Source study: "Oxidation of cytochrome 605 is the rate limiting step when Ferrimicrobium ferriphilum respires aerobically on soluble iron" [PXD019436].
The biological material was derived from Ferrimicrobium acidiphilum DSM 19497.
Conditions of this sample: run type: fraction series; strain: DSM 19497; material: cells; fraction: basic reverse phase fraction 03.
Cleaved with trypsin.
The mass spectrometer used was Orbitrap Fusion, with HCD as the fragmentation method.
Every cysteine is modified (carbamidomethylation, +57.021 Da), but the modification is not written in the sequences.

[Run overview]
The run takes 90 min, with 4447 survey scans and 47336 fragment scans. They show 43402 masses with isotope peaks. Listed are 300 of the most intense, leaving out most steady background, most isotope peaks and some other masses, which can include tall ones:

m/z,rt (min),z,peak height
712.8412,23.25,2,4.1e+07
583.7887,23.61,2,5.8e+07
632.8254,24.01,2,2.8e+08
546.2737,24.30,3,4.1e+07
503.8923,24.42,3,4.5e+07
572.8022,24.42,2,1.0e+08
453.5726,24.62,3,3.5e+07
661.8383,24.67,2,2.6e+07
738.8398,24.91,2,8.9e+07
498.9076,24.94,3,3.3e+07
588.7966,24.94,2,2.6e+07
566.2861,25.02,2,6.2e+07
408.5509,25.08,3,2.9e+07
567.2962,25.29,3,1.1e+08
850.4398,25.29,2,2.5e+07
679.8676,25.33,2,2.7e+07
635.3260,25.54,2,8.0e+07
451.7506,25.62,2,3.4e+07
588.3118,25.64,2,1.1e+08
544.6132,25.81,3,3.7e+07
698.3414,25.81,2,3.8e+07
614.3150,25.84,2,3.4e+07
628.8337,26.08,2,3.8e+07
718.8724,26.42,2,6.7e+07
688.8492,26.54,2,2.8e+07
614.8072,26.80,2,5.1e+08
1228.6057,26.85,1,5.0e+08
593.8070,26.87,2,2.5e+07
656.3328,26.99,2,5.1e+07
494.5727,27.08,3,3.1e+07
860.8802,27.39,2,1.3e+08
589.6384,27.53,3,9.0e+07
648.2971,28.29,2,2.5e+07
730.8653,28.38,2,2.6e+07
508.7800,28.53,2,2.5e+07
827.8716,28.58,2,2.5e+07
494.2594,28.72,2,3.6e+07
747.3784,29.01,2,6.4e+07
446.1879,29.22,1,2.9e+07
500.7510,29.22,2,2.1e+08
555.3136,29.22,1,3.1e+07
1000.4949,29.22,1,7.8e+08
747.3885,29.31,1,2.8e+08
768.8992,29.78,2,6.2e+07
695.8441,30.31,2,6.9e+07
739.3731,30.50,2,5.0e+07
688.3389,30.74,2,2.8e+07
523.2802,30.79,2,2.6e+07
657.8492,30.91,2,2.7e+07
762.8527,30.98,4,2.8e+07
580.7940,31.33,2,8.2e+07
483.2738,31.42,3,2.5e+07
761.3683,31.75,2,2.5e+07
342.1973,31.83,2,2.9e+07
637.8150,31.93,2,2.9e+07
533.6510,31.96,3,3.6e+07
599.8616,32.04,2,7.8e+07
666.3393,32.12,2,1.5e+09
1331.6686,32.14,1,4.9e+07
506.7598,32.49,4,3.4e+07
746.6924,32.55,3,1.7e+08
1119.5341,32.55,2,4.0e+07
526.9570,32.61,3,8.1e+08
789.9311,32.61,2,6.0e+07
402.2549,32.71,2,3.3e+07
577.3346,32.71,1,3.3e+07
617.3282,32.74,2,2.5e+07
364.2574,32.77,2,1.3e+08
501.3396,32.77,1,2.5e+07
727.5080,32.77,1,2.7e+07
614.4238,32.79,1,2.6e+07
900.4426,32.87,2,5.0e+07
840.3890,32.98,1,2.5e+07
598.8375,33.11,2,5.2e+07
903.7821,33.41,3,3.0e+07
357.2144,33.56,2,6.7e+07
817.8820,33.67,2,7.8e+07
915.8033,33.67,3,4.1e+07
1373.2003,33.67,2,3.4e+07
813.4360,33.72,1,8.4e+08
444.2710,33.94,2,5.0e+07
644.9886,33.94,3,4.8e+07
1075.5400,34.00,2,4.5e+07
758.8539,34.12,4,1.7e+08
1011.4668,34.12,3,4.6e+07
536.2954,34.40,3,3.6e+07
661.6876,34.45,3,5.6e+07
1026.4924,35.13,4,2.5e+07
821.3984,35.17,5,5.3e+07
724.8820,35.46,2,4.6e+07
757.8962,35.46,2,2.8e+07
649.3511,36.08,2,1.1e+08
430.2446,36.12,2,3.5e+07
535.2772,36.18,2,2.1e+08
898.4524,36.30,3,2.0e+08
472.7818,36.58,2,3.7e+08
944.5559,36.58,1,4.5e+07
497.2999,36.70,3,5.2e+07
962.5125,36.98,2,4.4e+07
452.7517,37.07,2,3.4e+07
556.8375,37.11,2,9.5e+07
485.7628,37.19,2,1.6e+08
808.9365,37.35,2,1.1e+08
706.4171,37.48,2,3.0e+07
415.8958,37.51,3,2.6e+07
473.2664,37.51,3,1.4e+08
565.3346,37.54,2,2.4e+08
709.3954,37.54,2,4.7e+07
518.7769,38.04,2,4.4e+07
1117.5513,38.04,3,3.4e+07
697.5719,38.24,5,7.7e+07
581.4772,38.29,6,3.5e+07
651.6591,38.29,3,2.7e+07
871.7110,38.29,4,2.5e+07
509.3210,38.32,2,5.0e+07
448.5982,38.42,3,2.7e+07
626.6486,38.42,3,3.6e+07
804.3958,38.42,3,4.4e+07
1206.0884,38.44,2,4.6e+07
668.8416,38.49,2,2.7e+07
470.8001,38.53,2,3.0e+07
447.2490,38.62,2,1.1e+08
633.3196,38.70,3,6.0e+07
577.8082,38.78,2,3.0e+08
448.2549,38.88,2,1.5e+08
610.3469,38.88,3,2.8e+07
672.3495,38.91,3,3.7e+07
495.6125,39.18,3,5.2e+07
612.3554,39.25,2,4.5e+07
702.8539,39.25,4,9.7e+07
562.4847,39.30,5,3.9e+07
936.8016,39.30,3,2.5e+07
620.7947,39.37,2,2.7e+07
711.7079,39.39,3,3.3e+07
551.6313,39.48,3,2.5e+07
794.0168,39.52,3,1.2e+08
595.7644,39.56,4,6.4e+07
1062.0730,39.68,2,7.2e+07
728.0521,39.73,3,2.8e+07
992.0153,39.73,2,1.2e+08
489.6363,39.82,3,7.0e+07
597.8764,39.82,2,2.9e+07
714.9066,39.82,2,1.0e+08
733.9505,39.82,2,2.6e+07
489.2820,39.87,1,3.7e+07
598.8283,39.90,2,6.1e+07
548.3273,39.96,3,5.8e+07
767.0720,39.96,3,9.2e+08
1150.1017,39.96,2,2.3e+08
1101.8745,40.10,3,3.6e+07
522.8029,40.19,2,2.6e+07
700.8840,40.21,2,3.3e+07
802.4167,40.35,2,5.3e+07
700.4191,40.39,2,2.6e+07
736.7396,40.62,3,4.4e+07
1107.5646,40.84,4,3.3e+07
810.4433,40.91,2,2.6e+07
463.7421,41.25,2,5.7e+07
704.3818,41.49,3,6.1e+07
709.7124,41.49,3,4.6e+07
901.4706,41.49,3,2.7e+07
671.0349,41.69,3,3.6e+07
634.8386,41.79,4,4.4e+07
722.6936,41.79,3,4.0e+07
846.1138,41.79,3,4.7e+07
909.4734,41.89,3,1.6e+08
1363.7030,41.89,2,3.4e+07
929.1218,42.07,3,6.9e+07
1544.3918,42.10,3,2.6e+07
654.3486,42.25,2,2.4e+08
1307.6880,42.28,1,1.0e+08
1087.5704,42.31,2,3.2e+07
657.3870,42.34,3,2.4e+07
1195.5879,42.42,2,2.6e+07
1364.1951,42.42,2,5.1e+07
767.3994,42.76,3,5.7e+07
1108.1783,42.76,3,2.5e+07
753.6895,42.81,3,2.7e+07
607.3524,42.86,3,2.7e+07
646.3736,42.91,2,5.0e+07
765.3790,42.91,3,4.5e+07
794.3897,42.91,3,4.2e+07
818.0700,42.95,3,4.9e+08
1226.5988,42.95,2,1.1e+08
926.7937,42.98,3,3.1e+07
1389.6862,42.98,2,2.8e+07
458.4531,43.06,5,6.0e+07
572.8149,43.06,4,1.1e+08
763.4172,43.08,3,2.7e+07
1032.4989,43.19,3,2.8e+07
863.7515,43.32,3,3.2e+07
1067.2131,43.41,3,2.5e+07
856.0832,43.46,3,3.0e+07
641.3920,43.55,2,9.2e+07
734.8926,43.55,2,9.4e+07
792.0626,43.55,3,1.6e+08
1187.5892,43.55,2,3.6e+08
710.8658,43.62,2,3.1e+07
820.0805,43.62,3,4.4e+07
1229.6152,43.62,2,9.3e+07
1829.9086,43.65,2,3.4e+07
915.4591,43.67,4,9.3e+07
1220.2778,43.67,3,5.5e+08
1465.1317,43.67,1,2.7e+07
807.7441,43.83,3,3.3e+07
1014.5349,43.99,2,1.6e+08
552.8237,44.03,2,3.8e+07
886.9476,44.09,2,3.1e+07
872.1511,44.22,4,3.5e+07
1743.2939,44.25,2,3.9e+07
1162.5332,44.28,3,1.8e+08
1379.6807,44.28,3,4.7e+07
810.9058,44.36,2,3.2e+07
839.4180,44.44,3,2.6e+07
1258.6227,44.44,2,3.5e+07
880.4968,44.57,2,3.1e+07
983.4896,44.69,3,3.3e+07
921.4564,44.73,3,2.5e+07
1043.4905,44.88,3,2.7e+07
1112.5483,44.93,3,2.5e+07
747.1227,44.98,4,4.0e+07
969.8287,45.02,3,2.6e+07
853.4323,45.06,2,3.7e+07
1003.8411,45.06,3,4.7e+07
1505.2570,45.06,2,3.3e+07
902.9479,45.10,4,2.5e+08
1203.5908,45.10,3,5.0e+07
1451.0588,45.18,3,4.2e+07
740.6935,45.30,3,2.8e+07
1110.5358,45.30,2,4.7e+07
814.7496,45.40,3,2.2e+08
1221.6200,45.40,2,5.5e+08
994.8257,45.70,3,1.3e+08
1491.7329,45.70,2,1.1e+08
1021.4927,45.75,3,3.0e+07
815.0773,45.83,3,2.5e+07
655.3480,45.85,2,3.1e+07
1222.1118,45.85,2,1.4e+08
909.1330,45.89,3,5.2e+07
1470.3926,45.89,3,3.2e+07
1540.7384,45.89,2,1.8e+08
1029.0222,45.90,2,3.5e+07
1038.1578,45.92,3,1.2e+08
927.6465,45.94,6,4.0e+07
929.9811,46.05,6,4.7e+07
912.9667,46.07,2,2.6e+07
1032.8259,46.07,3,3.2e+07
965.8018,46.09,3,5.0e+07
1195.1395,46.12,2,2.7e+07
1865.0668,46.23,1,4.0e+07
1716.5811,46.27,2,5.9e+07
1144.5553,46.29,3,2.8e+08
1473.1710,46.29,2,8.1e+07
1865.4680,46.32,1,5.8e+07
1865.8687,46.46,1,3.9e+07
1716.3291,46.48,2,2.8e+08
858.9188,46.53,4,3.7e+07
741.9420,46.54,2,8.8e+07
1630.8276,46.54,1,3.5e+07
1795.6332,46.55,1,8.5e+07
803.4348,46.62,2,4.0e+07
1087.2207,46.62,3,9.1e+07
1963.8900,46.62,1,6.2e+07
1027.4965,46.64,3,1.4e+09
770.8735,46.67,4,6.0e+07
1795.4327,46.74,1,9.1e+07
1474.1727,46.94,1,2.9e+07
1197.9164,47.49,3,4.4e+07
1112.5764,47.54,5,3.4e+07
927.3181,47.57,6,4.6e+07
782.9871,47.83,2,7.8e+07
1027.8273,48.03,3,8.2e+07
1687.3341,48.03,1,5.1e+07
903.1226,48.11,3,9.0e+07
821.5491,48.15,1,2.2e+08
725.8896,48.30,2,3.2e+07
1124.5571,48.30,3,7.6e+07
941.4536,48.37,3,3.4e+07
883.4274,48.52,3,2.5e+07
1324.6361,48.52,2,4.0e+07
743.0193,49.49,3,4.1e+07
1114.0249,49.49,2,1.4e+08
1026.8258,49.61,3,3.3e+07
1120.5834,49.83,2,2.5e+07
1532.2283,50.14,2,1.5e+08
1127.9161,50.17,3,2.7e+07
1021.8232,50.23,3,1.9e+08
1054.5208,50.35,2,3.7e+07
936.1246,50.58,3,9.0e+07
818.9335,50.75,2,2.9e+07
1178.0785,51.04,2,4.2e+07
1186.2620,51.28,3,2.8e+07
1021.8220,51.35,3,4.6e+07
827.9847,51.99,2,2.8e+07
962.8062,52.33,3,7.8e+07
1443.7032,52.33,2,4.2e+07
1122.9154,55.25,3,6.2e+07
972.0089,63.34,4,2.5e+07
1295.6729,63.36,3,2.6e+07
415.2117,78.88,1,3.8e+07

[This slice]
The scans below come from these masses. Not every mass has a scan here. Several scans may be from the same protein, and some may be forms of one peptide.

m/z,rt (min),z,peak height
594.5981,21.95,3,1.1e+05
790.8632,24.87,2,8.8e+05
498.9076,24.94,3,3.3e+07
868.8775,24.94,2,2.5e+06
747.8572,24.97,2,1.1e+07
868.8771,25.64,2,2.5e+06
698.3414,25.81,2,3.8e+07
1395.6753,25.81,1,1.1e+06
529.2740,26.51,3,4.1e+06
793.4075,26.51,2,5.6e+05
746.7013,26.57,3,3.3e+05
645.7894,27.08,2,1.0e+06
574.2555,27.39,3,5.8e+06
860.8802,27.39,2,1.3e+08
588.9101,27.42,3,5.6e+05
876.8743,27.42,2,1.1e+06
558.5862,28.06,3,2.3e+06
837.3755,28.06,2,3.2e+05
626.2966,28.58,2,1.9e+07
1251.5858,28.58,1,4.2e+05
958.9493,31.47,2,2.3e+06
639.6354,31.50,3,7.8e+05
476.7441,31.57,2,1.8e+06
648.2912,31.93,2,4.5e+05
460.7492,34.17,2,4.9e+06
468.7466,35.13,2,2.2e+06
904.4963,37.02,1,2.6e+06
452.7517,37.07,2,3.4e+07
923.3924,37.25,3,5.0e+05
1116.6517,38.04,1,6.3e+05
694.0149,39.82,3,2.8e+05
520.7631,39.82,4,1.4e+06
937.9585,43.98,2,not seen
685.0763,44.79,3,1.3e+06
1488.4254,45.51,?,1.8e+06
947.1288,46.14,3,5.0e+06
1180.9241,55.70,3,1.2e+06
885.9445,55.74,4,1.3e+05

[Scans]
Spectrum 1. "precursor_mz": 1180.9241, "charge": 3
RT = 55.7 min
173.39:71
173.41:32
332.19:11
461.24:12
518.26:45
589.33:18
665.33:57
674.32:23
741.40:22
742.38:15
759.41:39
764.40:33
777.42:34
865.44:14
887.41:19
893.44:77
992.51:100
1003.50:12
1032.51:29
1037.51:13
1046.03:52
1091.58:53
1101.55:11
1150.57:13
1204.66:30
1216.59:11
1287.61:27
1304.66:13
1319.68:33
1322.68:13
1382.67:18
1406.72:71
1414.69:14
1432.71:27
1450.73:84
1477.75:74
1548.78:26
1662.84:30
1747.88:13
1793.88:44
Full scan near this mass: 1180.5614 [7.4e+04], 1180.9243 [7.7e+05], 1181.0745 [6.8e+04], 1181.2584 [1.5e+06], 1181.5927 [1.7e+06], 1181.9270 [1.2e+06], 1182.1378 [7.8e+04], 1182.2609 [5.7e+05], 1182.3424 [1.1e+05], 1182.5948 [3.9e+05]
Peak annotations: y3 = 332.19 | y4 = 461.24 | y5 = 518.26 | b6 = 589.33 | y6 = 665.33 | internal PEFTAQ = 674.32 | b8-18 = 759.41 | y7 = 764.40 | b8 = 777.42 | y8 = 893.44 | y9 = 992.51 | b10 = 1003.50 | y20-17^2 = 1037.51 | y20^2 = 1046.03 | y10 = 1091.58 | y21-17^2 = 1101.55 | b11 = 1150.57 | y11 = 1204.66 | b13-18 = 1304.66 | y12 = 1319.68 | b13 = 1322.68 | y26^2 = 1382.67 | y13 = 1406.72 | b14-18 = 1432.71 | b14 = 1450.73 | y14 = 1477.75 | y15 = 1548.78 | y16 = 1662.84 | b17 = 1747.88 | y17 = 1793.88
What it could be: {"LTGFVASTPEFTAQPTVMNAASDLVVEVFGEQGK": 0.99}
From: Putative endoribonuclease L-PSP (FEAC_12570, A0A0D8FUH2)

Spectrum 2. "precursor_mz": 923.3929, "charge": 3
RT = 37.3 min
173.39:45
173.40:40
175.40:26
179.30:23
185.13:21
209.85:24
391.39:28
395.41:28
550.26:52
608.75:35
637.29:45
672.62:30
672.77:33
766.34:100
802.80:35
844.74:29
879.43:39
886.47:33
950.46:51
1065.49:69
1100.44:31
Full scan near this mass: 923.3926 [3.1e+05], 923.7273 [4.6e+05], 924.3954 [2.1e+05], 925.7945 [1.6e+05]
Peak annotations: internal AI = 185.13 | y4 = 550.26 | y5 = 637.29 | b13^2 = 672.77 | y6 = 766.34 | b15^2 = 802.80 | y7 = 879.43 | y8 = 950.46 | y9 = 1065.49 | y20-17^2 = 1100.44
What it could be: {"IDHGEASDGFADEMEVDAIESPYDR": 0.90}
From: Transcription termination/antitermination protein NusG (nusG, A0A0D8FWQ0)

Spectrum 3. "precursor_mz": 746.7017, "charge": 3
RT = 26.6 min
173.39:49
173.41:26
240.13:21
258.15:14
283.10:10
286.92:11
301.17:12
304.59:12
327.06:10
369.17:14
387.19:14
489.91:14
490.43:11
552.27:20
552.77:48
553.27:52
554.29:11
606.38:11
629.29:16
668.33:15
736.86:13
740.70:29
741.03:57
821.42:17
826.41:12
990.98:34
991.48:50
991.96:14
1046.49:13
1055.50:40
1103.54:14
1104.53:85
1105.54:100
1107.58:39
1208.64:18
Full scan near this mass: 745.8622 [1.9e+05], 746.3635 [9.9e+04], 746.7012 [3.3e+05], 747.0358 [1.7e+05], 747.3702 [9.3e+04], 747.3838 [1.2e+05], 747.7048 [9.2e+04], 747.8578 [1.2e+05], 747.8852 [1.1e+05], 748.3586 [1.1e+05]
Peak annotations: b2-18 = 240.13 | b2 = 258.15 | b3-18 = 369.17 | b3 = 387.19 | b11^2 = 629.29 | y5 = 668.33 | parent-18^3 = 740.70 | parent-17^3 = 741.03 | y14^2 = 826.41 | y17^2 = 990.98 | y17^2 M+1 = 991.48 | b18^2 = 1046.49 | y18^2 = 1055.50
What it could be: {"KEEAEVRN(deam)NADTLVYQTEK": 0.45, "KEEAEVRNN(deam)ADTLVYQTEK": 0.40, "something unlisted": 0.15}
The doubt is over which residue is modified.
From: Chaperone protein DnaK (dnaK, A0A0D8FY77)

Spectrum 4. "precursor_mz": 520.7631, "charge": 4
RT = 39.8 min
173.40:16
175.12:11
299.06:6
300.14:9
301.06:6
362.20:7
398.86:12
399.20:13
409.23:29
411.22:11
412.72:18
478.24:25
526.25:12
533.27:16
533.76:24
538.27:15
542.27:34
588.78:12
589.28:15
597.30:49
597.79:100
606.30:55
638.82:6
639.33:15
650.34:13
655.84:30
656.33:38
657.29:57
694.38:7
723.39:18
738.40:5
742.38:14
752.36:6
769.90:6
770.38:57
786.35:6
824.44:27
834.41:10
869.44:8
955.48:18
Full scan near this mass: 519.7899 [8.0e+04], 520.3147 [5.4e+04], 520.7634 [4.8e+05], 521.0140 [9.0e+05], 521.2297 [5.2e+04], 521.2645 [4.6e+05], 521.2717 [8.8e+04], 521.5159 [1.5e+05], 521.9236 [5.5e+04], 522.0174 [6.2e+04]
Peak annotations: y1 = 175.12 | b3 = 300.14 | y6^2 = 362.20 | y3 = 409.23 | internal PAIQ(deam) = 411.22 | y7^2 = 412.72 | y8^2 = 478.24 | internal PAIQ(deam)D = 526.25 | y9-18^2 = 533.27 | y9-17^2 = 533.76 | y4 = 538.27 | y10-18^2 = 597.30 | y10-17^2 = 597.79 | y10^2 = 606.30 | y17^3 = 650.34 | y11^2 = 655.84 | b6 = 657.29 | y6 = 723.39 | a7 = 742.38 | b7-18 = 752.36 | y13^2 = 769.90 | b7 = 770.38 | y7 = 824.44 | y14^2 = 834.41 | b8 = 869.44 | y8 = 955.48
What it could be: {"MPAIQ(deam)DLVQQMTGKEPHR": 0.95}
From: Chaperone protein DnaK (dnaK, A0A0D8FY77)

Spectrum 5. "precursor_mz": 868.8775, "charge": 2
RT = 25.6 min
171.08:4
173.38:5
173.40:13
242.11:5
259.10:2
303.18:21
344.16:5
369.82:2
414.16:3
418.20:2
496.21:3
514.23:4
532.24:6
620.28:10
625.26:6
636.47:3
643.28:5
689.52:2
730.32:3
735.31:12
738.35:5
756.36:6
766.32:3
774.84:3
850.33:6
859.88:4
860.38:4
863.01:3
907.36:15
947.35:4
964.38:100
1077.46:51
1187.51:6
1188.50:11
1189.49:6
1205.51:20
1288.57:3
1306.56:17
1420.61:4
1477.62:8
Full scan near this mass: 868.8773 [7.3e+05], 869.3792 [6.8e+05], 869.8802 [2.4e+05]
Peak annotations: b2-18 = 171.08 | b3-18 = 242.11 | y2 = 303.18 | internal NTQ = 344.16 | b5-17 = 414.16 | y3 = 418.20 | b6-18 = 514.23 | b6 = 532.24 | y4 = 620.28 | b7-17 = 643.28 | y13-18^2 = 730.32 | y5 = 735.31 | b8-17 = 756.36 | y14-17^2 = 766.32 | y14^2 = 774.84 | y6 = 850.33 | parent-18^2 = 859.88 | parent-17^2 = 860.38 | y7 = 907.36 | y8-17 = 947.35 | y8 = 964.38 | y9 = 1077.46 | y10-18 = 1187.51 | y10-17 = 1188.50 | y10 = 1205.51 | y11-18 = 1288.57 | y11 = 1306.56 | y12 = 1420.61 | y13 = 1477.62
What it could be: {"STAGNTQLGGDDW(ox)DQR": 0.90}
From: Chaperone protein DnaK (dnaK, A0A0D8FY77)

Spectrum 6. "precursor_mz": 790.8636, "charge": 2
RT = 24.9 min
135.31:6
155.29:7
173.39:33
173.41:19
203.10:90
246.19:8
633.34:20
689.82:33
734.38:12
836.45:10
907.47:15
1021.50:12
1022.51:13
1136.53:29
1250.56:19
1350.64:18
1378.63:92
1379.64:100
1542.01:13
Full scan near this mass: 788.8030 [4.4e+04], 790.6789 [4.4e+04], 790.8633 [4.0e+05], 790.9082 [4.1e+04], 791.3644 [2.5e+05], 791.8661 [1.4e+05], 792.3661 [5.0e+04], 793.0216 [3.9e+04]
Peak annotations: y2 = 203.10 | b5 = 633.34 | b12^2 = 689.82 | b6 = 734.38 | b9 = 1021.50 | b10 = 1136.53 | b11 = 1250.56 | a12 = 1350.64 | b12 = 1378.63 | b12 M+1 = 1379.64
What it could be: {"RTEVFTTADDNQPS": 0.90}
From: Chaperone protein DnaK (dnaK, A0A0D8FY77)

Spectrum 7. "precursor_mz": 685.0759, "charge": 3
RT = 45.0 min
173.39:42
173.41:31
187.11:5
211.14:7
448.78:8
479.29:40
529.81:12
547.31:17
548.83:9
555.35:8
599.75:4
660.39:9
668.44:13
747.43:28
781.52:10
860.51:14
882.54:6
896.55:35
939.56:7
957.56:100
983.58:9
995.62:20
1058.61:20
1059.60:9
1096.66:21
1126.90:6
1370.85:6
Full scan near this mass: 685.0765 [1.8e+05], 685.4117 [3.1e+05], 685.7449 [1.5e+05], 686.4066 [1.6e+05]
Peak annotations: b2-17 = 211.14 | b8^2 = 448.78 | y9^2 = 479.29 | y10^2 = 529.81 | y5 = 547.31 | b5 = 555.35 | y6 = 660.39 | b6 = 668.44 | y7 = 747.43 | b7 = 781.52 | y8 = 860.51 | b8 = 896.55 | y9-18 = 939.56 | y9 = 957.56 | b9 = 995.62 | y10 = 1058.61 | b10 = 1096.66
What it could be: {"VKDVLLLDVTPLSLGIETK": 0.99}
From: Chaperone protein DnaK (dnaK, A0A0D8FY77)

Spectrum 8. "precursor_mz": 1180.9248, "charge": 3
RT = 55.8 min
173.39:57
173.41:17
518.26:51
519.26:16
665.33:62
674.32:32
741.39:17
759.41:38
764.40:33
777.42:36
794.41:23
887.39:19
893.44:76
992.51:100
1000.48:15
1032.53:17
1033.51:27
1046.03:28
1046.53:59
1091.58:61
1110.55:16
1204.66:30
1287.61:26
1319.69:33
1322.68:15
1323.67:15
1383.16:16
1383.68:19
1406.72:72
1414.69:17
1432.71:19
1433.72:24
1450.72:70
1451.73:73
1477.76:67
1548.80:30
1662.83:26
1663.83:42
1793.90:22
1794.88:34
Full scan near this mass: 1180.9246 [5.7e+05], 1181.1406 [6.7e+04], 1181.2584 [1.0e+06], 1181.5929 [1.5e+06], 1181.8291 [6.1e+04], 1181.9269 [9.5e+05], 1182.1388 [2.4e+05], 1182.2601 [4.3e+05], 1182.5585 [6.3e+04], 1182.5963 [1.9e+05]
The same precursor as scan 1 and at about the same time. Recurring here: scan 1's y10, y11, y12, y13, y14, y15, y16 and y20^2.
Peak annotations: y5 = 518.26 | y6 = 665.33 | internal PEFTAQ = 674.32 | b8-18 = 759.41 | y7 = 764.40 | b8 = 777.42 | y8 = 893.44 | y9 = 992.51 | y20^2 = 1046.03 | y20^2 M+1 = 1046.53 | y10 = 1091.58 | y11 = 1204.66 | y12 = 1319.69 | b13 = 1322.68 | y13 = 1406.72 | b14-18 = 1432.71 | b14 = 1450.72 | b14 M+1 = 1451.73 | y14 = 1477.76 | y15 = 1548.80 | y16 = 1662.83 | y32^2 = 1663.83
What it could be: {"LTGFVASTPEFTAQPTVMNAASDLVVEVFGEQGK": 0.99}
From: Putative endoribonuclease L-PSP (FEAC_12570, A0A0D8FUH2)

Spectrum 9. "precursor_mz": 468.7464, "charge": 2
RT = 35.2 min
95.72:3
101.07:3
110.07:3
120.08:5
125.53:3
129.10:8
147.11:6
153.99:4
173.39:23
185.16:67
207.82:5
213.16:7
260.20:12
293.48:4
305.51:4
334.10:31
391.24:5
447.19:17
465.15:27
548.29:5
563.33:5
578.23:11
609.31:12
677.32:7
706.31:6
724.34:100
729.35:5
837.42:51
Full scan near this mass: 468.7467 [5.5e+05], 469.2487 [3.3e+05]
Peak annotations: y1-18 = 129.10 | y1 = 147.11 | a2 = 185.16 | b2 = 213.16 | y2 = 260.20 | internal DW(diox) = 334.10 | y3 = 391.24 | internal IDW(diox) = 447.19 | internal DW(diox)M = 465.15 | internal IDW(diox)M = 578.23 | y4 = 609.31 | y5-18 = 706.31 | y5 = 724.34 | y6 = 837.42
What it could be: {"VIDW(diox)MIK": 0.90}
From: Chaperone protein DnaK (dnaK, A0A0D8FY77)

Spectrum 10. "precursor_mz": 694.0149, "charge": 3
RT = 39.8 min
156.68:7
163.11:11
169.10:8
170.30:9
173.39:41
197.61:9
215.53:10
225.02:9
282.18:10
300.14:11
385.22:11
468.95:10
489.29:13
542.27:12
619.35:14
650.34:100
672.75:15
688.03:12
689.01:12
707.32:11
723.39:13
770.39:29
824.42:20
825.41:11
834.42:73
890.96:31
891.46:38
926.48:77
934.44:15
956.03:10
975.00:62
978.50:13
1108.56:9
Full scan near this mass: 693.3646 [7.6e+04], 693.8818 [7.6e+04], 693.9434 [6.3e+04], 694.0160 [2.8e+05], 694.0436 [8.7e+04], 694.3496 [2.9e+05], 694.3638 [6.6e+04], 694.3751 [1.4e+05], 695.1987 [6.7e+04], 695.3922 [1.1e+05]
The same neutral mass as scan 4, in a different charge state and at about the same time. A modification may sit on another residue here, which would move the fragments between the two sites. Recurring here: that scan's b3, y6, y14^2 and y17^3.
Peak annotations: internal PA = 169.10 | internal PAI = 282.18 | b3 = 300.14 | y9^2 = 542.27 | y17^3 = 650.34 | y6 = 723.39 | y13^2 = 770.39 | y14-18^2 = 825.41 | y14^2 = 834.42 | y15^2 = 890.96 | y15^2 M+1 = 891.46 | y16^2 = 926.48 | y17^2 = 975.00
What it could be: {"MPAIQDLVQ(deam)QMTGKEPHR": 0.70, "MPAIQDLVQQ(deam)MTGKEPHR": 0.15, "something unlisted": 0.15}
The doubt is over which residue is modified.
From: Chaperone protein DnaK (dnaK, A0A0D8FY77)

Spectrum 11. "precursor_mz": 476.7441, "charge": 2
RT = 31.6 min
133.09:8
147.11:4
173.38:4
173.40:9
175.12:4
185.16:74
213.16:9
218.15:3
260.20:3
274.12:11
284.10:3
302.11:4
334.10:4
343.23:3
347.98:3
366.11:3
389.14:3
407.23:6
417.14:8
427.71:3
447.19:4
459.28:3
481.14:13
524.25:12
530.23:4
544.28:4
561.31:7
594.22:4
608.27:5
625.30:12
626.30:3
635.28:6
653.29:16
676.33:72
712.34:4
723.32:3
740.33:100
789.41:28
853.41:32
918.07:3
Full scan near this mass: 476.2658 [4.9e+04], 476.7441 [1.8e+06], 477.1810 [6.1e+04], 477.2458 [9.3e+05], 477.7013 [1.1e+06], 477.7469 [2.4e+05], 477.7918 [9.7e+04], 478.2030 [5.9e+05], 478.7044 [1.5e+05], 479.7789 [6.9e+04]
Against scan 9, the neutral mass is about 16.00 Da heavier. Recurring here: scan 9's b2, y1 and y2. Moved by the same mass: that scan's y3 to 407.23, y4 to 625.30, y5 to 740.33, y6 to 853.41.
Peak annotations: y1 = 147.11 | a2 = 185.16 | b2 = 213.16 | y2 = 260.20 | internal DW(diox) = 334.10 | y3-64 = 343.23 | internal W(diox)M(ox) = 366.11 | y3 = 407.23 | internal IDW(diox) = 447.19 | internal DW(diox)M(ox) = 481.14 | y4-64 = 561.31 | internal IDW(diox)M(ox) = 594.22 | y4-17 = 608.27 | y4 = 625.30 | y5-64 = 676.33 | y5 = 740.33 | y6-64 = 789.41 | y6 = 853.41
What it could be: {"VIDW(diox)M(ox)IK": 0.90}
From: Chaperone protein DnaK (dnaK, A0A0D8FY77)

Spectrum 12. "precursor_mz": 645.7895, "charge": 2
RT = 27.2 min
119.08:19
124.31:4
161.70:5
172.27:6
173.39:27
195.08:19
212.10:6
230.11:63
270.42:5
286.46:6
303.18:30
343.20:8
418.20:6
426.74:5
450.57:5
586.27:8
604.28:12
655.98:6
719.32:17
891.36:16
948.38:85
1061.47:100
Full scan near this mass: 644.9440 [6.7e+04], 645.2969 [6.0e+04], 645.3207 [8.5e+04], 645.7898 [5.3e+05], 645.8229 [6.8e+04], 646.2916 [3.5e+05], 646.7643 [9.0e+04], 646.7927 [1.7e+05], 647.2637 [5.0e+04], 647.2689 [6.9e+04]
Peak annotations: b2-18 = 212.10 | b2 = 230.11 | y2 = 303.18 | b3 = 343.20 | y3 = 418.20 | y4-18 = 586.27 | y4 = 604.28 | y5 = 719.32 | y7 = 891.36 | y8 = 948.38 | y9 = 1061.47
What it could be: {"TQLGGDDWDQR": 0.99}
From: Chaperone protein DnaK (dnaK, A0A0D8FY77)

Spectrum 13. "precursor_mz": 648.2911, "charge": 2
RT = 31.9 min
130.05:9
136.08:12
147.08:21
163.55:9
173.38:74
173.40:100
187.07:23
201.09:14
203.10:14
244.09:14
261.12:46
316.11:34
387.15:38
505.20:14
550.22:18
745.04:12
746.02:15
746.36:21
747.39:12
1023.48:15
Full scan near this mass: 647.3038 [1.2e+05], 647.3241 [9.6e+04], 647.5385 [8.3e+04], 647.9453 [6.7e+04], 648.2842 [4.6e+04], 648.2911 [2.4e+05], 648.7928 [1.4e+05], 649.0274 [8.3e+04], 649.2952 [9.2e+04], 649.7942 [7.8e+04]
Peak annotations: y1-17 = 130.05 | imm. Y = 136.08 | y1 = 147.08 | b2 = 187.07 | internal AE = 201.09 | y2-17 = 244.09 | y2 = 261.12 | b3 = 316.11 | b4 = 387.15 | b5 = 550.22 | y7 = 746.36
What it could be: {"DAEAYLGDTVNQ": 0.99}
From: Chaperone protein DnaK (dnaK, A0A0D8FY77)

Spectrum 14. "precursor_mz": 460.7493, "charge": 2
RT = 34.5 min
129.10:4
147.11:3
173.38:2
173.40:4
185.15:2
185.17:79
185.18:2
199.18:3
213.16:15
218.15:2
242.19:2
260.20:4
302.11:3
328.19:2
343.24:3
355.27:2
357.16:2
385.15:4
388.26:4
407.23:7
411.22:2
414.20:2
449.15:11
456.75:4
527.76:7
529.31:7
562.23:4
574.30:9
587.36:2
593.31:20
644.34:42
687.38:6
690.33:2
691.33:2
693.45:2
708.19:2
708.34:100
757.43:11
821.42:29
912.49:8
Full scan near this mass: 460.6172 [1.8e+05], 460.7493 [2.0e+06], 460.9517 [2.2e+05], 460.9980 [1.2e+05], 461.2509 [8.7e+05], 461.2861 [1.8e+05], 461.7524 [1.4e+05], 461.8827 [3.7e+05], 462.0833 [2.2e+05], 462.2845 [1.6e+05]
Against scan 11, the neutral mass is about 31.99 Da lighter. The peaks in common include scan 11's b2, y1, y2 and y3. Moved by the same mass: scan 11's y4 to 593.31, y5 to 708.34, y6 to 821.42.
Peak annotations: y1-18 = 129.10 | y1 = 147.11 | a2 = 185.17 | b2 = 213.16 | y2-18 = 242.19 | y2 = 260.20 | internal DW = 302.11 | b3 = 328.19 | y3-64 = 343.24 | y3 = 407.23 | y6^2 = 411.22 | internal DWM(ox) = 449.15 | y4-64 = 529.31 | internal IDWM(ox) = 562.23 | y4 = 593.31 | y5-64 = 644.34 | y5-18 = 690.33 | y5 = 708.34 | y6-64 = 757.43 | y6 = 821.42
What it could be: {"VIDWM(ox)IK": 0.99}
From: Chaperone protein DnaK (dnaK, A0A0D8FY77)

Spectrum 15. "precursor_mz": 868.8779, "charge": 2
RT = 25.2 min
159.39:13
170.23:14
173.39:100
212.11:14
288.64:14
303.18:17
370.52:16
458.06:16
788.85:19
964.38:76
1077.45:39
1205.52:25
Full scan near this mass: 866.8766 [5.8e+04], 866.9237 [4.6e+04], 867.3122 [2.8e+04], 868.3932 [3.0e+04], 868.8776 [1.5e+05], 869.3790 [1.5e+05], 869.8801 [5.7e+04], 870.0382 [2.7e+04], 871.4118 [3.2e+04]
Peak annotations: y2 = 303.18 | y8 = 964.38 | y9 = 1077.45 | y10 = 1205.52
What it could be: {"STAGNTQLGGDDW(ox)DQR": 0.35, "something unlisted": 0.65}
From: Chaperone protein DnaK (dnaK, A0A0D8FY77), if the peptide is right

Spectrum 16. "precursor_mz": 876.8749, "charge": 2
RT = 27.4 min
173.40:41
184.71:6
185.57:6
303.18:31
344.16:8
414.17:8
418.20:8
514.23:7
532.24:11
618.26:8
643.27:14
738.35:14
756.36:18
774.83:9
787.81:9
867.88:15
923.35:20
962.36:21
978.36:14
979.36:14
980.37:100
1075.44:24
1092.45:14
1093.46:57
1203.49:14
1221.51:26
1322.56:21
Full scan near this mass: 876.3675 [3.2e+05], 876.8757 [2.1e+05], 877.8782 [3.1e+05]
Peak annotations: y2 = 303.18 | internal NTQ = 344.16 | b5-17 = 414.17 | y3 = 418.20 | b6-18 = 514.23 | b6 = 532.24 | y4-18 = 618.26 | b7-17 = 643.27 | b8-17 = 756.36 | parent-18^2 = 867.88 | y7 = 923.35 | y8-18 = 962.36 | y8 = 980.37 | y9-18 = 1075.44 | y9 = 1093.46 | y10-18 = 1203.49 | y10 = 1221.51 | y11 = 1322.56
What it could be: {"STAGNTQLGGDDW(diox)DQR": 0.35, "something unlisted": 0.65}
From: Chaperone protein DnaK (dnaK, A0A0D8FY77), if the peptide is right

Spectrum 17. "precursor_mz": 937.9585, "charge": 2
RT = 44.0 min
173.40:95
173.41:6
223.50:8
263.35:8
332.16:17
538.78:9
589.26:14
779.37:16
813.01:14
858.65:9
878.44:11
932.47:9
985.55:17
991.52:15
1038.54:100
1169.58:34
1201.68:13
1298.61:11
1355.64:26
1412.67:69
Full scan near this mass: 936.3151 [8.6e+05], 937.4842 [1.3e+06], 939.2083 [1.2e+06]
Peak annotations: b3-18 = 332.16 | y9 = 1038.54 | y10 = 1169.58 | y11 = 1298.61 | y12 = 1355.64 | y13 = 1412.67
What it could be: {"VSYLGGEMPTFGLNFSR": 0.90}
From: Glutamate decarboxylase (gadB, A0A0D8FW59)

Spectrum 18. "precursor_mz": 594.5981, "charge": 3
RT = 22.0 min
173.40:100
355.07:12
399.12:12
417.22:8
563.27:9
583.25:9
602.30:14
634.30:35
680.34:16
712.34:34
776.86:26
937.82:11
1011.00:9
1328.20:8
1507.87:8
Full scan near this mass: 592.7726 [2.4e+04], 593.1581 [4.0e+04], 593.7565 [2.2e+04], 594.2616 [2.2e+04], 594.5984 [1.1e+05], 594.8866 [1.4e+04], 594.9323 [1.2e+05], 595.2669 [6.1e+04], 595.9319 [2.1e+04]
Peak annotations: b4-17 = 399.12 | y11^2 = 634.30 | y13-64^2 = 680.34 | y13^2 = 712.34 | y14^2 = 776.86
What it could be: {"DNEGVDLGADKM(ox)AM(ox)QR": 0.60, "something unlisted": 0.40}
From: Chaperone protein DnaK (dnaK, A0A0D8FY77), if the peptide is right

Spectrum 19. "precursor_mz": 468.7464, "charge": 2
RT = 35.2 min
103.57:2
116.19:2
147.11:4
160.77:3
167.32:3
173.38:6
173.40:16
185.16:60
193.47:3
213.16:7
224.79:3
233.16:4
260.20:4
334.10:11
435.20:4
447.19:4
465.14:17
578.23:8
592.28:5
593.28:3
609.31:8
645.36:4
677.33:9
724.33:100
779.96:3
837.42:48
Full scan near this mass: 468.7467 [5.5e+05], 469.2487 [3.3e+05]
The same precursor as scan 9 and at about the same time. Shared peaks include that scan's b2, y1, y2, y4, y5 and y6.
Peak annotations: y1 = 147.11 | a2 = 185.16 | b2 = 213.16 | y2 = 260.20 | internal DW(diox) = 334.10 | internal IDW(diox) = 447.19 | internal DW(diox)M = 465.14 | internal IDW(diox)M = 578.23 | y4-17 = 592.28 | y4 = 609.31 | y5 = 724.33 | y6 = 837.42
What it could be: {"VIDW(diox)MIK": 0.65, "VIDWM(diox)IK": 0.25}
The doubt is over which residue is modified.
From: Chaperone protein DnaK (dnaK, A0A0D8FY77)

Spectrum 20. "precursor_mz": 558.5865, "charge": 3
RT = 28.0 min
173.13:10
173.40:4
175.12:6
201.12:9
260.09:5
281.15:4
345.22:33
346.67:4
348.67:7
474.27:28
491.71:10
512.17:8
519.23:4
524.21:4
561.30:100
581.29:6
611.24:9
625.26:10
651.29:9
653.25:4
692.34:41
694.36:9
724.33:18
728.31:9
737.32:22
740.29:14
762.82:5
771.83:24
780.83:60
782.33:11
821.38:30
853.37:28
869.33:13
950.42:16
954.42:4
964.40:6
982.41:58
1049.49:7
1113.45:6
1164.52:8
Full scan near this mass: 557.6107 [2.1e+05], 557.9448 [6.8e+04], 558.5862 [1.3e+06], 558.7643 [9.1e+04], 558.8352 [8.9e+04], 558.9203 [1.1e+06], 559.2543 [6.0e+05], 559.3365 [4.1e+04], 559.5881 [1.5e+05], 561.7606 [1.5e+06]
Peak annotations: a2 = 173.13 | y1 = 175.12 | b2 = 201.12 | internal SGD = 260.09 | y5^2 = 281.15 | y3 = 345.22 | y6^2 = 346.67 | y4 = 474.27 | b9^2 = 491.71 | y5 = 561.30 | b6 = 625.26 | y11^2 = 651.29 | y6 = 692.34 | b7 = 724.33 | y13-18^2 = 728.31 | y13^2 = 737.32 | y14-18^2 = 771.83 | y14^2 = 780.83 | y7 = 821.38 | b8 = 853.37 | y8 = 950.42 | a9 = 954.42 | b9-18 = 964.40 | b9 = 982.41 | y9 = 1049.49 | b10 = 1113.45 | y10 = 1164.52
What it could be: {"LSGDHDVEEMSEGIR": 0.99}
From: Glutamate decarboxylase (gadB, A0A0D8FW59)

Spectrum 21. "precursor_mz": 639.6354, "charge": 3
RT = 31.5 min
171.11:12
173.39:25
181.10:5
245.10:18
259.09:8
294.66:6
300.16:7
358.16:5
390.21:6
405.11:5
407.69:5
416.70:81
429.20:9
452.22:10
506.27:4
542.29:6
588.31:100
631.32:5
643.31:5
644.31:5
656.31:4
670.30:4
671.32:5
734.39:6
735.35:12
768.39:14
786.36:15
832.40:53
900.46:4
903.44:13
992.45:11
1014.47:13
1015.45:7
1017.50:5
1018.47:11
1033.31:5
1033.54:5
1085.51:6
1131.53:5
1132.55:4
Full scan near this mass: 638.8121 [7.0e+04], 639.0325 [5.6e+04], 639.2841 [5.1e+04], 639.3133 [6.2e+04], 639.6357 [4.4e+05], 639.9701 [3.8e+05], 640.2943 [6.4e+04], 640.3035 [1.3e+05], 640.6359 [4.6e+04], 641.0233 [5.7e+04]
Peak annotations: b2 = 171.11 | internal PM(ox) = 245.10 | internal EE = 259.09 | y5^2 = 294.66 | b3 = 300.16 | internal VEE = 358.16 | y3 = 390.21 | y7-18^2 = 407.69 | y7^2 = 416.70 | b4 = 429.20 | y8^2 = 452.22 | b5 = 542.29 | y5 = 588.31 | b6 = 671.32 | y6 = 735.35 | b7 = 786.36 | y7 = 832.40 | y8 = 903.44 | b9 = 1014.47 | y9 = 1018.47 | b10 = 1085.51 | y10 = 1131.53
What it could be: {"AVEELEDLDAPM(ox)PTSQR": 0.99}
From: Glutamate decarboxylase (gadB, A0A0D8FW59)

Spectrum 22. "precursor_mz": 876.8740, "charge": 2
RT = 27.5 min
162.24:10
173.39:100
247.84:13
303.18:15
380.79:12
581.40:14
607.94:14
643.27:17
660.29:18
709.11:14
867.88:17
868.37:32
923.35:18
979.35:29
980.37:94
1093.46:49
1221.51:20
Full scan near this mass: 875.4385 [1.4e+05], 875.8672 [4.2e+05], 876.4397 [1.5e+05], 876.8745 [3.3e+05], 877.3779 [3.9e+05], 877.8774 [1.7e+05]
Peak annotations: y2 = 303.18 | b7-17 = 643.27 | b7 = 660.29 | parent-18^2 = 867.88 | parent-17^2 = 868.37 | y7 = 923.35 | y8 = 980.37 | y9 = 1093.46 | y10 = 1221.51
What it could be: {"STAGNTQLGGDDW(diox)DQR": 0.35, "something unlisted": 0.65}
From: Chaperone protein DnaK (dnaK, A0A0D8FY77), if the peptide is right

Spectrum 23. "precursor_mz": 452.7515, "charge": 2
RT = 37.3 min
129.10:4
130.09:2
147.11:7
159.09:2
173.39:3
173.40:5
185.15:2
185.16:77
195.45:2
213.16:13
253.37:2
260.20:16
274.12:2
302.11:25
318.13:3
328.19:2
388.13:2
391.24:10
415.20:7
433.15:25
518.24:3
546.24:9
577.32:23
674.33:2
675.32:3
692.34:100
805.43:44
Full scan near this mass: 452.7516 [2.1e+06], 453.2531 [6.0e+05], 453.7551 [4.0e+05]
Compared with scan 14, the neutral mass is about 16.00 Da lighter. Shared peaks include that scan's b2, b3, y1 and y2. Moved by the same mass: scan 14's y3 to 391.24, y4 to 577.32, y5 to 692.34, y6 to 805.43.
Peak annotations: y1-18 = 129.10 | y1-17 = 130.09 | y1 = 147.11 | imm. W = 159.09 | a2 = 185.16 | b2 = 213.16 | y2 = 260.20 | internal DW-28 = 274.12 | internal DW = 302.11 | internal WM = 318.13 | b3 = 328.19 | y3 = 391.24 | internal IDW = 415.20 | internal DWM = 433.15 | internal IDWM = 546.24 | y4 = 577.32 | y5-18 = 674.33 | y5-17 = 675.32 | y5 = 692.34 | y6 = 805.43
What it could be: {"VIDWMIK": 0.99}
From: Chaperone protein DnaK (dnaK, A0A0D8FY77)

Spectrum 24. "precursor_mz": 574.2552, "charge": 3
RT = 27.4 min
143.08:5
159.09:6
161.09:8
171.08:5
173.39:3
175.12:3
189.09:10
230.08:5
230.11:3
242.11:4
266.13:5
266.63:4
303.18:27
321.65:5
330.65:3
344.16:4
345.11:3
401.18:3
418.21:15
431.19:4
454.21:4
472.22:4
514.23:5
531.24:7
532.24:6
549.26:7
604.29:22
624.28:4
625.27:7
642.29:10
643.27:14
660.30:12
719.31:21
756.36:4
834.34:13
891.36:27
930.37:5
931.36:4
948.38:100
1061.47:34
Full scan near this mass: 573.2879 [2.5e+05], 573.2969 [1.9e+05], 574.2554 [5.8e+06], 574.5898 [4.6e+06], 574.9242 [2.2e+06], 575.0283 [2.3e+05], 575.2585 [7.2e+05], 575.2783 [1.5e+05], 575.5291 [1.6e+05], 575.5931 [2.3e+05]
Relative to scan 5, this peptide measures about 16.00 Da lighter. Shared peaks include that scan's b6, y2 and y3. Shifted by that mass: that scan's y4 to 604.29, y5 to 719.31, y6 to 834.34, y7 to 891.36, y8 to 948.38.
Peak annotations: imm. W = 159.09 | a2 = 161.09 | b2-18 = 171.08 | y1 = 175.12 | b2 = 189.09 | internal GGD = 230.08 | internal TQ = 230.11 | b3-18 = 242.11 | y2 = 303.18 | internal NTQ = 344.16 | internal GGDD = 345.11 | y3-17 = 401.18 | y3 = 418.21 | b5 = 431.19 | b6-18 = 514.23 | b6 = 532.24 | y4 = 604.29 | b7-18 = 642.29 | b7-17 = 643.27 | b7 = 660.30 | y5 = 719.31 | b8-17 = 756.36 | y6 = 834.34 | y7 = 891.36 | y8-18 = 930.37 | y8-17 = 931.36 | y8 = 948.38 | y9 = 1061.47
What it could be: {"STAGNTQLGGDDWDQR": 0.99}
From: Chaperone protein DnaK (dnaK, A0A0D8FY77)

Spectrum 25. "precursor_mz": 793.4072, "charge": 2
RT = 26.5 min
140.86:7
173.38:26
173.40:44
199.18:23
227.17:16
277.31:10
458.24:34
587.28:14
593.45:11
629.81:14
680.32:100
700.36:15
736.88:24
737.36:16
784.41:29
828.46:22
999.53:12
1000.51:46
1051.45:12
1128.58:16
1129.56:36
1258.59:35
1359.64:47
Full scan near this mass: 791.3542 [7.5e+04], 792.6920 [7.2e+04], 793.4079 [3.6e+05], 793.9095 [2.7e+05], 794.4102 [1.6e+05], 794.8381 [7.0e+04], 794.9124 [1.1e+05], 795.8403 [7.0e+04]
Peak annotations: a2 = 199.18 | b2 = 227.17 | y4 = 458.24 | y5 = 587.28 | y11^2 = 629.81 | y12^2 = 680.32 | y6 = 700.36 | parent-18^2 = 784.41 | y7 = 828.46 | b9 = 999.53 | y9 = 1000.51 | b10 = 1128.58 | y10 = 1129.56 | y11 = 1258.59 | y12 = 1359.64
What it could be: {"LLTEQ(deam)GDKLEGPER": 0.99}
From: Chaperone protein DnaK (dnaK, A0A0D8FY77)

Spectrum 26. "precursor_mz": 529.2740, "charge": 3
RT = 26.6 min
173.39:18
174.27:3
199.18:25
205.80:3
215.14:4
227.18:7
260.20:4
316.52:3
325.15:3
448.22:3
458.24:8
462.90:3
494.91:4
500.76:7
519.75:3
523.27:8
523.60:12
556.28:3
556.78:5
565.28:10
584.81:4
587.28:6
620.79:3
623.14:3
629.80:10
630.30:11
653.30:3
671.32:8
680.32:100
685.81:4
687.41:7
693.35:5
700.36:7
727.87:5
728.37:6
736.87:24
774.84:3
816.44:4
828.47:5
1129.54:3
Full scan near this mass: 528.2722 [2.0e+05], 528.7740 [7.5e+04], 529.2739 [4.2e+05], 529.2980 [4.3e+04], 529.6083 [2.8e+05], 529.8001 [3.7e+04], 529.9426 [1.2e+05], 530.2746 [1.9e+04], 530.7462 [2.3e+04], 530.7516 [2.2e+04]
The same neutral mass as scan 25, at another charge and at about the same time. Recurring here: that scan's b2, y4, y5, y6, y7, y10, y11^2 and y12^2.
Peak annotations: a2 = 199.18 | internal LT = 215.14 | b2 = 227.18 | y4 = 458.24 | y9^2 = 500.76 | parent-18^3 = 523.27 | parent-17^3 = 523.60 | b10-17^2 = 556.28 | y10^2 = 565.28 | y5 = 587.28 | y11-18^2 = 620.79 | y11^2 = 629.80 | y11^2 M+1 = 630.30 | y12-18^2 = 671.32 | y12^2 = 680.32 | y6 = 700.36 | y13-18^2 = 727.87 | y13-18^2 M+1 = 728.37 | y13^2 = 736.87 | y7 = 828.47 | y10 = 1129.54
What it could be: {"LLTEQ(deam)GDKLEGPER": 0.99}
From: Chaperone protein DnaK (dnaK, A0A0D8FY77)

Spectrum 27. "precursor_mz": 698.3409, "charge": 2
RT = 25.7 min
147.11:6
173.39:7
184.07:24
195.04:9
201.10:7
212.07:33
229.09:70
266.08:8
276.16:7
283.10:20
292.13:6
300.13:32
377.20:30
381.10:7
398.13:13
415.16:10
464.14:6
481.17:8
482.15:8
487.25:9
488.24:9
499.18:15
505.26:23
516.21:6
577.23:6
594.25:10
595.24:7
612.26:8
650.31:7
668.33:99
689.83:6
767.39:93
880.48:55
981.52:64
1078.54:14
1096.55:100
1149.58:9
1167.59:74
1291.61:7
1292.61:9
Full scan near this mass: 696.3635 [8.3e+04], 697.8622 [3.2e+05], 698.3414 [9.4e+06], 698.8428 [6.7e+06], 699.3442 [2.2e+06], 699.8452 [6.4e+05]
Peak annotations: y1 = 147.11 | a2 = 201.10 | b2-17 = 212.07 | b2 = 229.09 | y2 = 276.16 | b3-17 = 283.10 | internal YQ = 292.13 | b3 = 300.13 | y3 = 377.20 | b4-17 = 398.13 | b4 = 415.16 | y4-18 = 487.25 | y4-17 = 488.24 | b5-17 = 499.18 | y4 = 505.26 | b5 = 516.21 | b6-17 = 612.26 | y5-18 = 650.31 | y5 = 668.33 | parent-17^2 = 689.83 | y6 = 767.39 | y7 = 880.48 | y8 = 981.52 | y9-18 = 1078.54 | y9 = 1096.55 | y10-18 = 1149.58 | y10 = 1167.59
What it could be: {"NNADTLVYQTEK": 0.99}
From: Chaperone protein DnaK (dnaK, A0A0D8FY77)

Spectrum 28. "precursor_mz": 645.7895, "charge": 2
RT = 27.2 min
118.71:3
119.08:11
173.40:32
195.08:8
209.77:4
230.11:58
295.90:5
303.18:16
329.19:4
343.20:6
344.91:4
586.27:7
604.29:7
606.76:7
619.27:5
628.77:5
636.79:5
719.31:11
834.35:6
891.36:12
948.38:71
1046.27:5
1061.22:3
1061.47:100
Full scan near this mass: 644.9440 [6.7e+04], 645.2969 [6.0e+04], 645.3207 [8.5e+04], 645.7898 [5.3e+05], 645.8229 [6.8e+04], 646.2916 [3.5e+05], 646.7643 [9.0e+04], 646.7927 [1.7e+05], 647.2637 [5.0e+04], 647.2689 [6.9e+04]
Same precursor as scan 12 and at about the same time. Shared peaks include scan 12's b2, b3, y2, y4, y5, y7, y8 and y9.
Peak annotations: b2 = 230.11 | y2 = 303.18 | b3 = 343.20 | y4 = 604.29 | parent-18^2 = 636.79 | y5 = 719.31 | y6 = 834.35 | y7 = 891.36 | y8 = 948.38 | y9 = 1061.47
What it could be: {"TQLGGDDWDQR": 0.99}
From: Chaperone protein DnaK (dnaK, A0A0D8FY77)

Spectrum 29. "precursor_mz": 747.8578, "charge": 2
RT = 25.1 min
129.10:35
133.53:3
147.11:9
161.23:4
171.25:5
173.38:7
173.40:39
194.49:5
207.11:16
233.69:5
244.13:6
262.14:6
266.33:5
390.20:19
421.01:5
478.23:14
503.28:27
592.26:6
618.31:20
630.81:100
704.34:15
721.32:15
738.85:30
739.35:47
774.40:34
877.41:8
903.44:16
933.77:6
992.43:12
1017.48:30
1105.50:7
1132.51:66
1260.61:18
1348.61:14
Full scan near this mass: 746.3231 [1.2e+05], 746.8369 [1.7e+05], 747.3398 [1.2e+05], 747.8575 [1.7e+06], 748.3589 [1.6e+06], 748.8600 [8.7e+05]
Peak annotations: y1-18 = 129.10 | y1 = 147.11 | a2 = 207.11 | y2-18 = 244.13 | y2 = 262.14 | y4 = 390.20 | b4 = 478.23 | y5 = 503.28 | b5 = 592.26 | y6 = 618.31 | y12^2 = 630.81 | y13^2 = 704.34 | b6 = 721.32 | parent-18^2 = 738.85 | parent-17^2 = 739.35 | y8 = 774.40 | b8 = 877.41 | y9 = 903.44 | b9 = 992.43 | y10 = 1017.48 | b10 = 1105.50 | y11 = 1132.51 | y12 = 1260.61 | b13 = 1348.61
What it could be: {"SFKDNEGVDLGADK": 0.99}
From: Chaperone protein DnaK (dnaK, A0A0D8FY77)

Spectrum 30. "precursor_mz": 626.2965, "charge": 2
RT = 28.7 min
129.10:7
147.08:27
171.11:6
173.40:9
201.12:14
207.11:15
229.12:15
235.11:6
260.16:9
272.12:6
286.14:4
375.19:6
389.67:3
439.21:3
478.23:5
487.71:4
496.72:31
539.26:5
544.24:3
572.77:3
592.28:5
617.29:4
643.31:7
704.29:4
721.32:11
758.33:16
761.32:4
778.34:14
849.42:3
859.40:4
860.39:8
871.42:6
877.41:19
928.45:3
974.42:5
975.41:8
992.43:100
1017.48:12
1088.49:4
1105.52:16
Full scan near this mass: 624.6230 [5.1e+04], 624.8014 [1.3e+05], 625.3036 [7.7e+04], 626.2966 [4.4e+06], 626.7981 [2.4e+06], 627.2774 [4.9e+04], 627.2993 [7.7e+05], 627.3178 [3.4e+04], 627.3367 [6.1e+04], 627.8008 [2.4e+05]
Relative to scan 29, the neutral mass is about 243.12 Da lighter. Recurring here: scan 29's b4, b5, b6, b8, b9 and b10. Moved by the same mass: that scan's y4 to 147.08 (y2 here), y5 to 260.16 (y3 here), y6 to 375.19 (y4 here), y12 to 1017.48 (y10 here).
Peak annotations: y2 = 147.08 | internal LG = 171.11 | internal DL-28 = 201.12 | a2 = 207.11 | internal DL = 229.12 | b2 = 235.11 | y3 = 260.16 | internal GVD = 272.12 | internal EGV = 286.14 | y4 = 375.19 | b7^2 = 389.67 | b8^2 = 439.21 | b4 = 478.23 | b9-18^2 = 487.71 | b9^2 = 496.72 | b11-18^2 = 572.77 | b5 = 592.28 | parent-18^2 = 617.29 | b6-17 = 704.29 | b6 = 721.32 | b7-17 = 761.32 | b7 = 778.34 | a8 = 849.42 | b8-18 = 859.40 | b8-17 = 860.39 | b8 = 877.41 | b9-18 = 974.42 | b9-17 = 975.41 | b9 = 992.43 | y10 = 1017.48 | b10-17 = 1088.49 | b10 = 1105.52
What it could be: {"SFKDNEGVDLGA": 0.99}
From: Chaperone protein DnaK (dnaK, A0A0D8FY77)

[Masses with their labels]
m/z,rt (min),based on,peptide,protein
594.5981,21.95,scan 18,DNEGVDLGADKM(ox)AM(ox)QR (uncertain),"dnaK, if the peptide is right"
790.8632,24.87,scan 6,RTEVFTTADDNQPS,dnaK
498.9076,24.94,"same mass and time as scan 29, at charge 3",SFKDNEGVDLGADK,dnaK
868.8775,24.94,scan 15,STAGNTQLGGDDW(ox)DQR (only a guess),"dnaK, if the peptide is right"
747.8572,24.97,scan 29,SFKDNEGVDLGADK,dnaK
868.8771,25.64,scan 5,STAGNTQLGGDDW(ox)DQR,dnaK
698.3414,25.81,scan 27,NNADTLVYQTEK,dnaK
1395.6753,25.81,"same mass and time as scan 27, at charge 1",NNADTLVYQTEK,dnaK
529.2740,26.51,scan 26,LLTEQ(deam)GDKLEGPER,dnaK
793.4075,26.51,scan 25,LLTEQ(deam)GDKLEGPER,dnaK
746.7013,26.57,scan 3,KEEAEVRN(deam)NADTLVYQTEK (site uncertain),dnaK
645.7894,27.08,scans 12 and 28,TQLGGDDWDQR,dnaK
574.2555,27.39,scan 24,STAGNTQLGGDDWDQR,dnaK
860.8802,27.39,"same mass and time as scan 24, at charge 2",STAGNTQLGGDDWDQR,dnaK
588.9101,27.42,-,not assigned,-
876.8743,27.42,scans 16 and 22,STAGNTQLGGDDW(diox)DQR (only a guess),"dnaK, if the peptide is right"
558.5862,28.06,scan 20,LSGDHDVEEMSEGIR,gadB
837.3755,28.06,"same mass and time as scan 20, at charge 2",LSGDHDVEEMSEGIR,gadB
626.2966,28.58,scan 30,SFKDNEGVDLGA,dnaK
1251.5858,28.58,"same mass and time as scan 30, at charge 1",SFKDNEGVDLGA,dnaK
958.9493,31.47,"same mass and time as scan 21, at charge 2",AVEELEDLDAPM(ox)PTSQR,gadB
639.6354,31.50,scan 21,AVEELEDLDAPM(ox)PTSQR,gadB
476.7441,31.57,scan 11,VIDW(diox)M(ox)IK,dnaK
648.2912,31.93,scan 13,DAEAYLGDTVNQ,dnaK
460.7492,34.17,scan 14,VIDWM(ox)IK,dnaK
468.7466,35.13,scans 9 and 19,VIDW(diox)MIK,dnaK
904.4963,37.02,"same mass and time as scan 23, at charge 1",VIDWMIK,dnaK
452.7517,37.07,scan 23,VIDWMIK,dnaK
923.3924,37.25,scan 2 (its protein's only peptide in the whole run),IDHGEASDGFADEMEVDAIESPYDR,nusG (rests on one peptide)
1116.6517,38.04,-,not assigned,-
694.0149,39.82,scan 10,MPAIQDLVQ(deam)QMTGKEPHR (site uncertain),dnaK
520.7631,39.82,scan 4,MPAIQ(deam)DLVQQMTGKEPHR,dnaK
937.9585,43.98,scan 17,VSYLGGEMPTFGLNFSR,gadB
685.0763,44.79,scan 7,VKDVLLLDVTPLSLGIETK,dnaK
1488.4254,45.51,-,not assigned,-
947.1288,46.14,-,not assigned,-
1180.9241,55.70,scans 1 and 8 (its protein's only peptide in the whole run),LTGFVASTPEFTAQPTVMNAASDLVVEVFGEQGK,Putative endoribonuclease L-PSP (A0A0D8FUH2) (rests on one peptide)
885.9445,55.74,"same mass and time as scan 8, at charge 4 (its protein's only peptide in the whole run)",LTGFVASTPEFTAQPTVMNAASDLVVEVFGEQGK,Putative endoribonuclease L-PSP (A0A0D8FUH2) (rests on one peptide)

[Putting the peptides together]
- Scans 3, 4, 5, 6, 7, 9, 10, 11, 12, 13, 14, 19, 23, 24, 25, 26, 27, 28, 29 and 30: 12 peptides of Chaperone protein DnaK (dnaK, A0A0D8FY77). These scans cover residues 102-113, 192-228, 318-335, 358-376, 394-407 and 502-534 of its 618 residues. Scans 15, 16, 18 and 22 may belong here too.
- Scans 17, 20 and 21: 3 peptides of Glutamate decarboxylase (gadB, A0A0D8FW59). These scans cover residues 4-18, 306-322 and 444-460 of its 466 residues.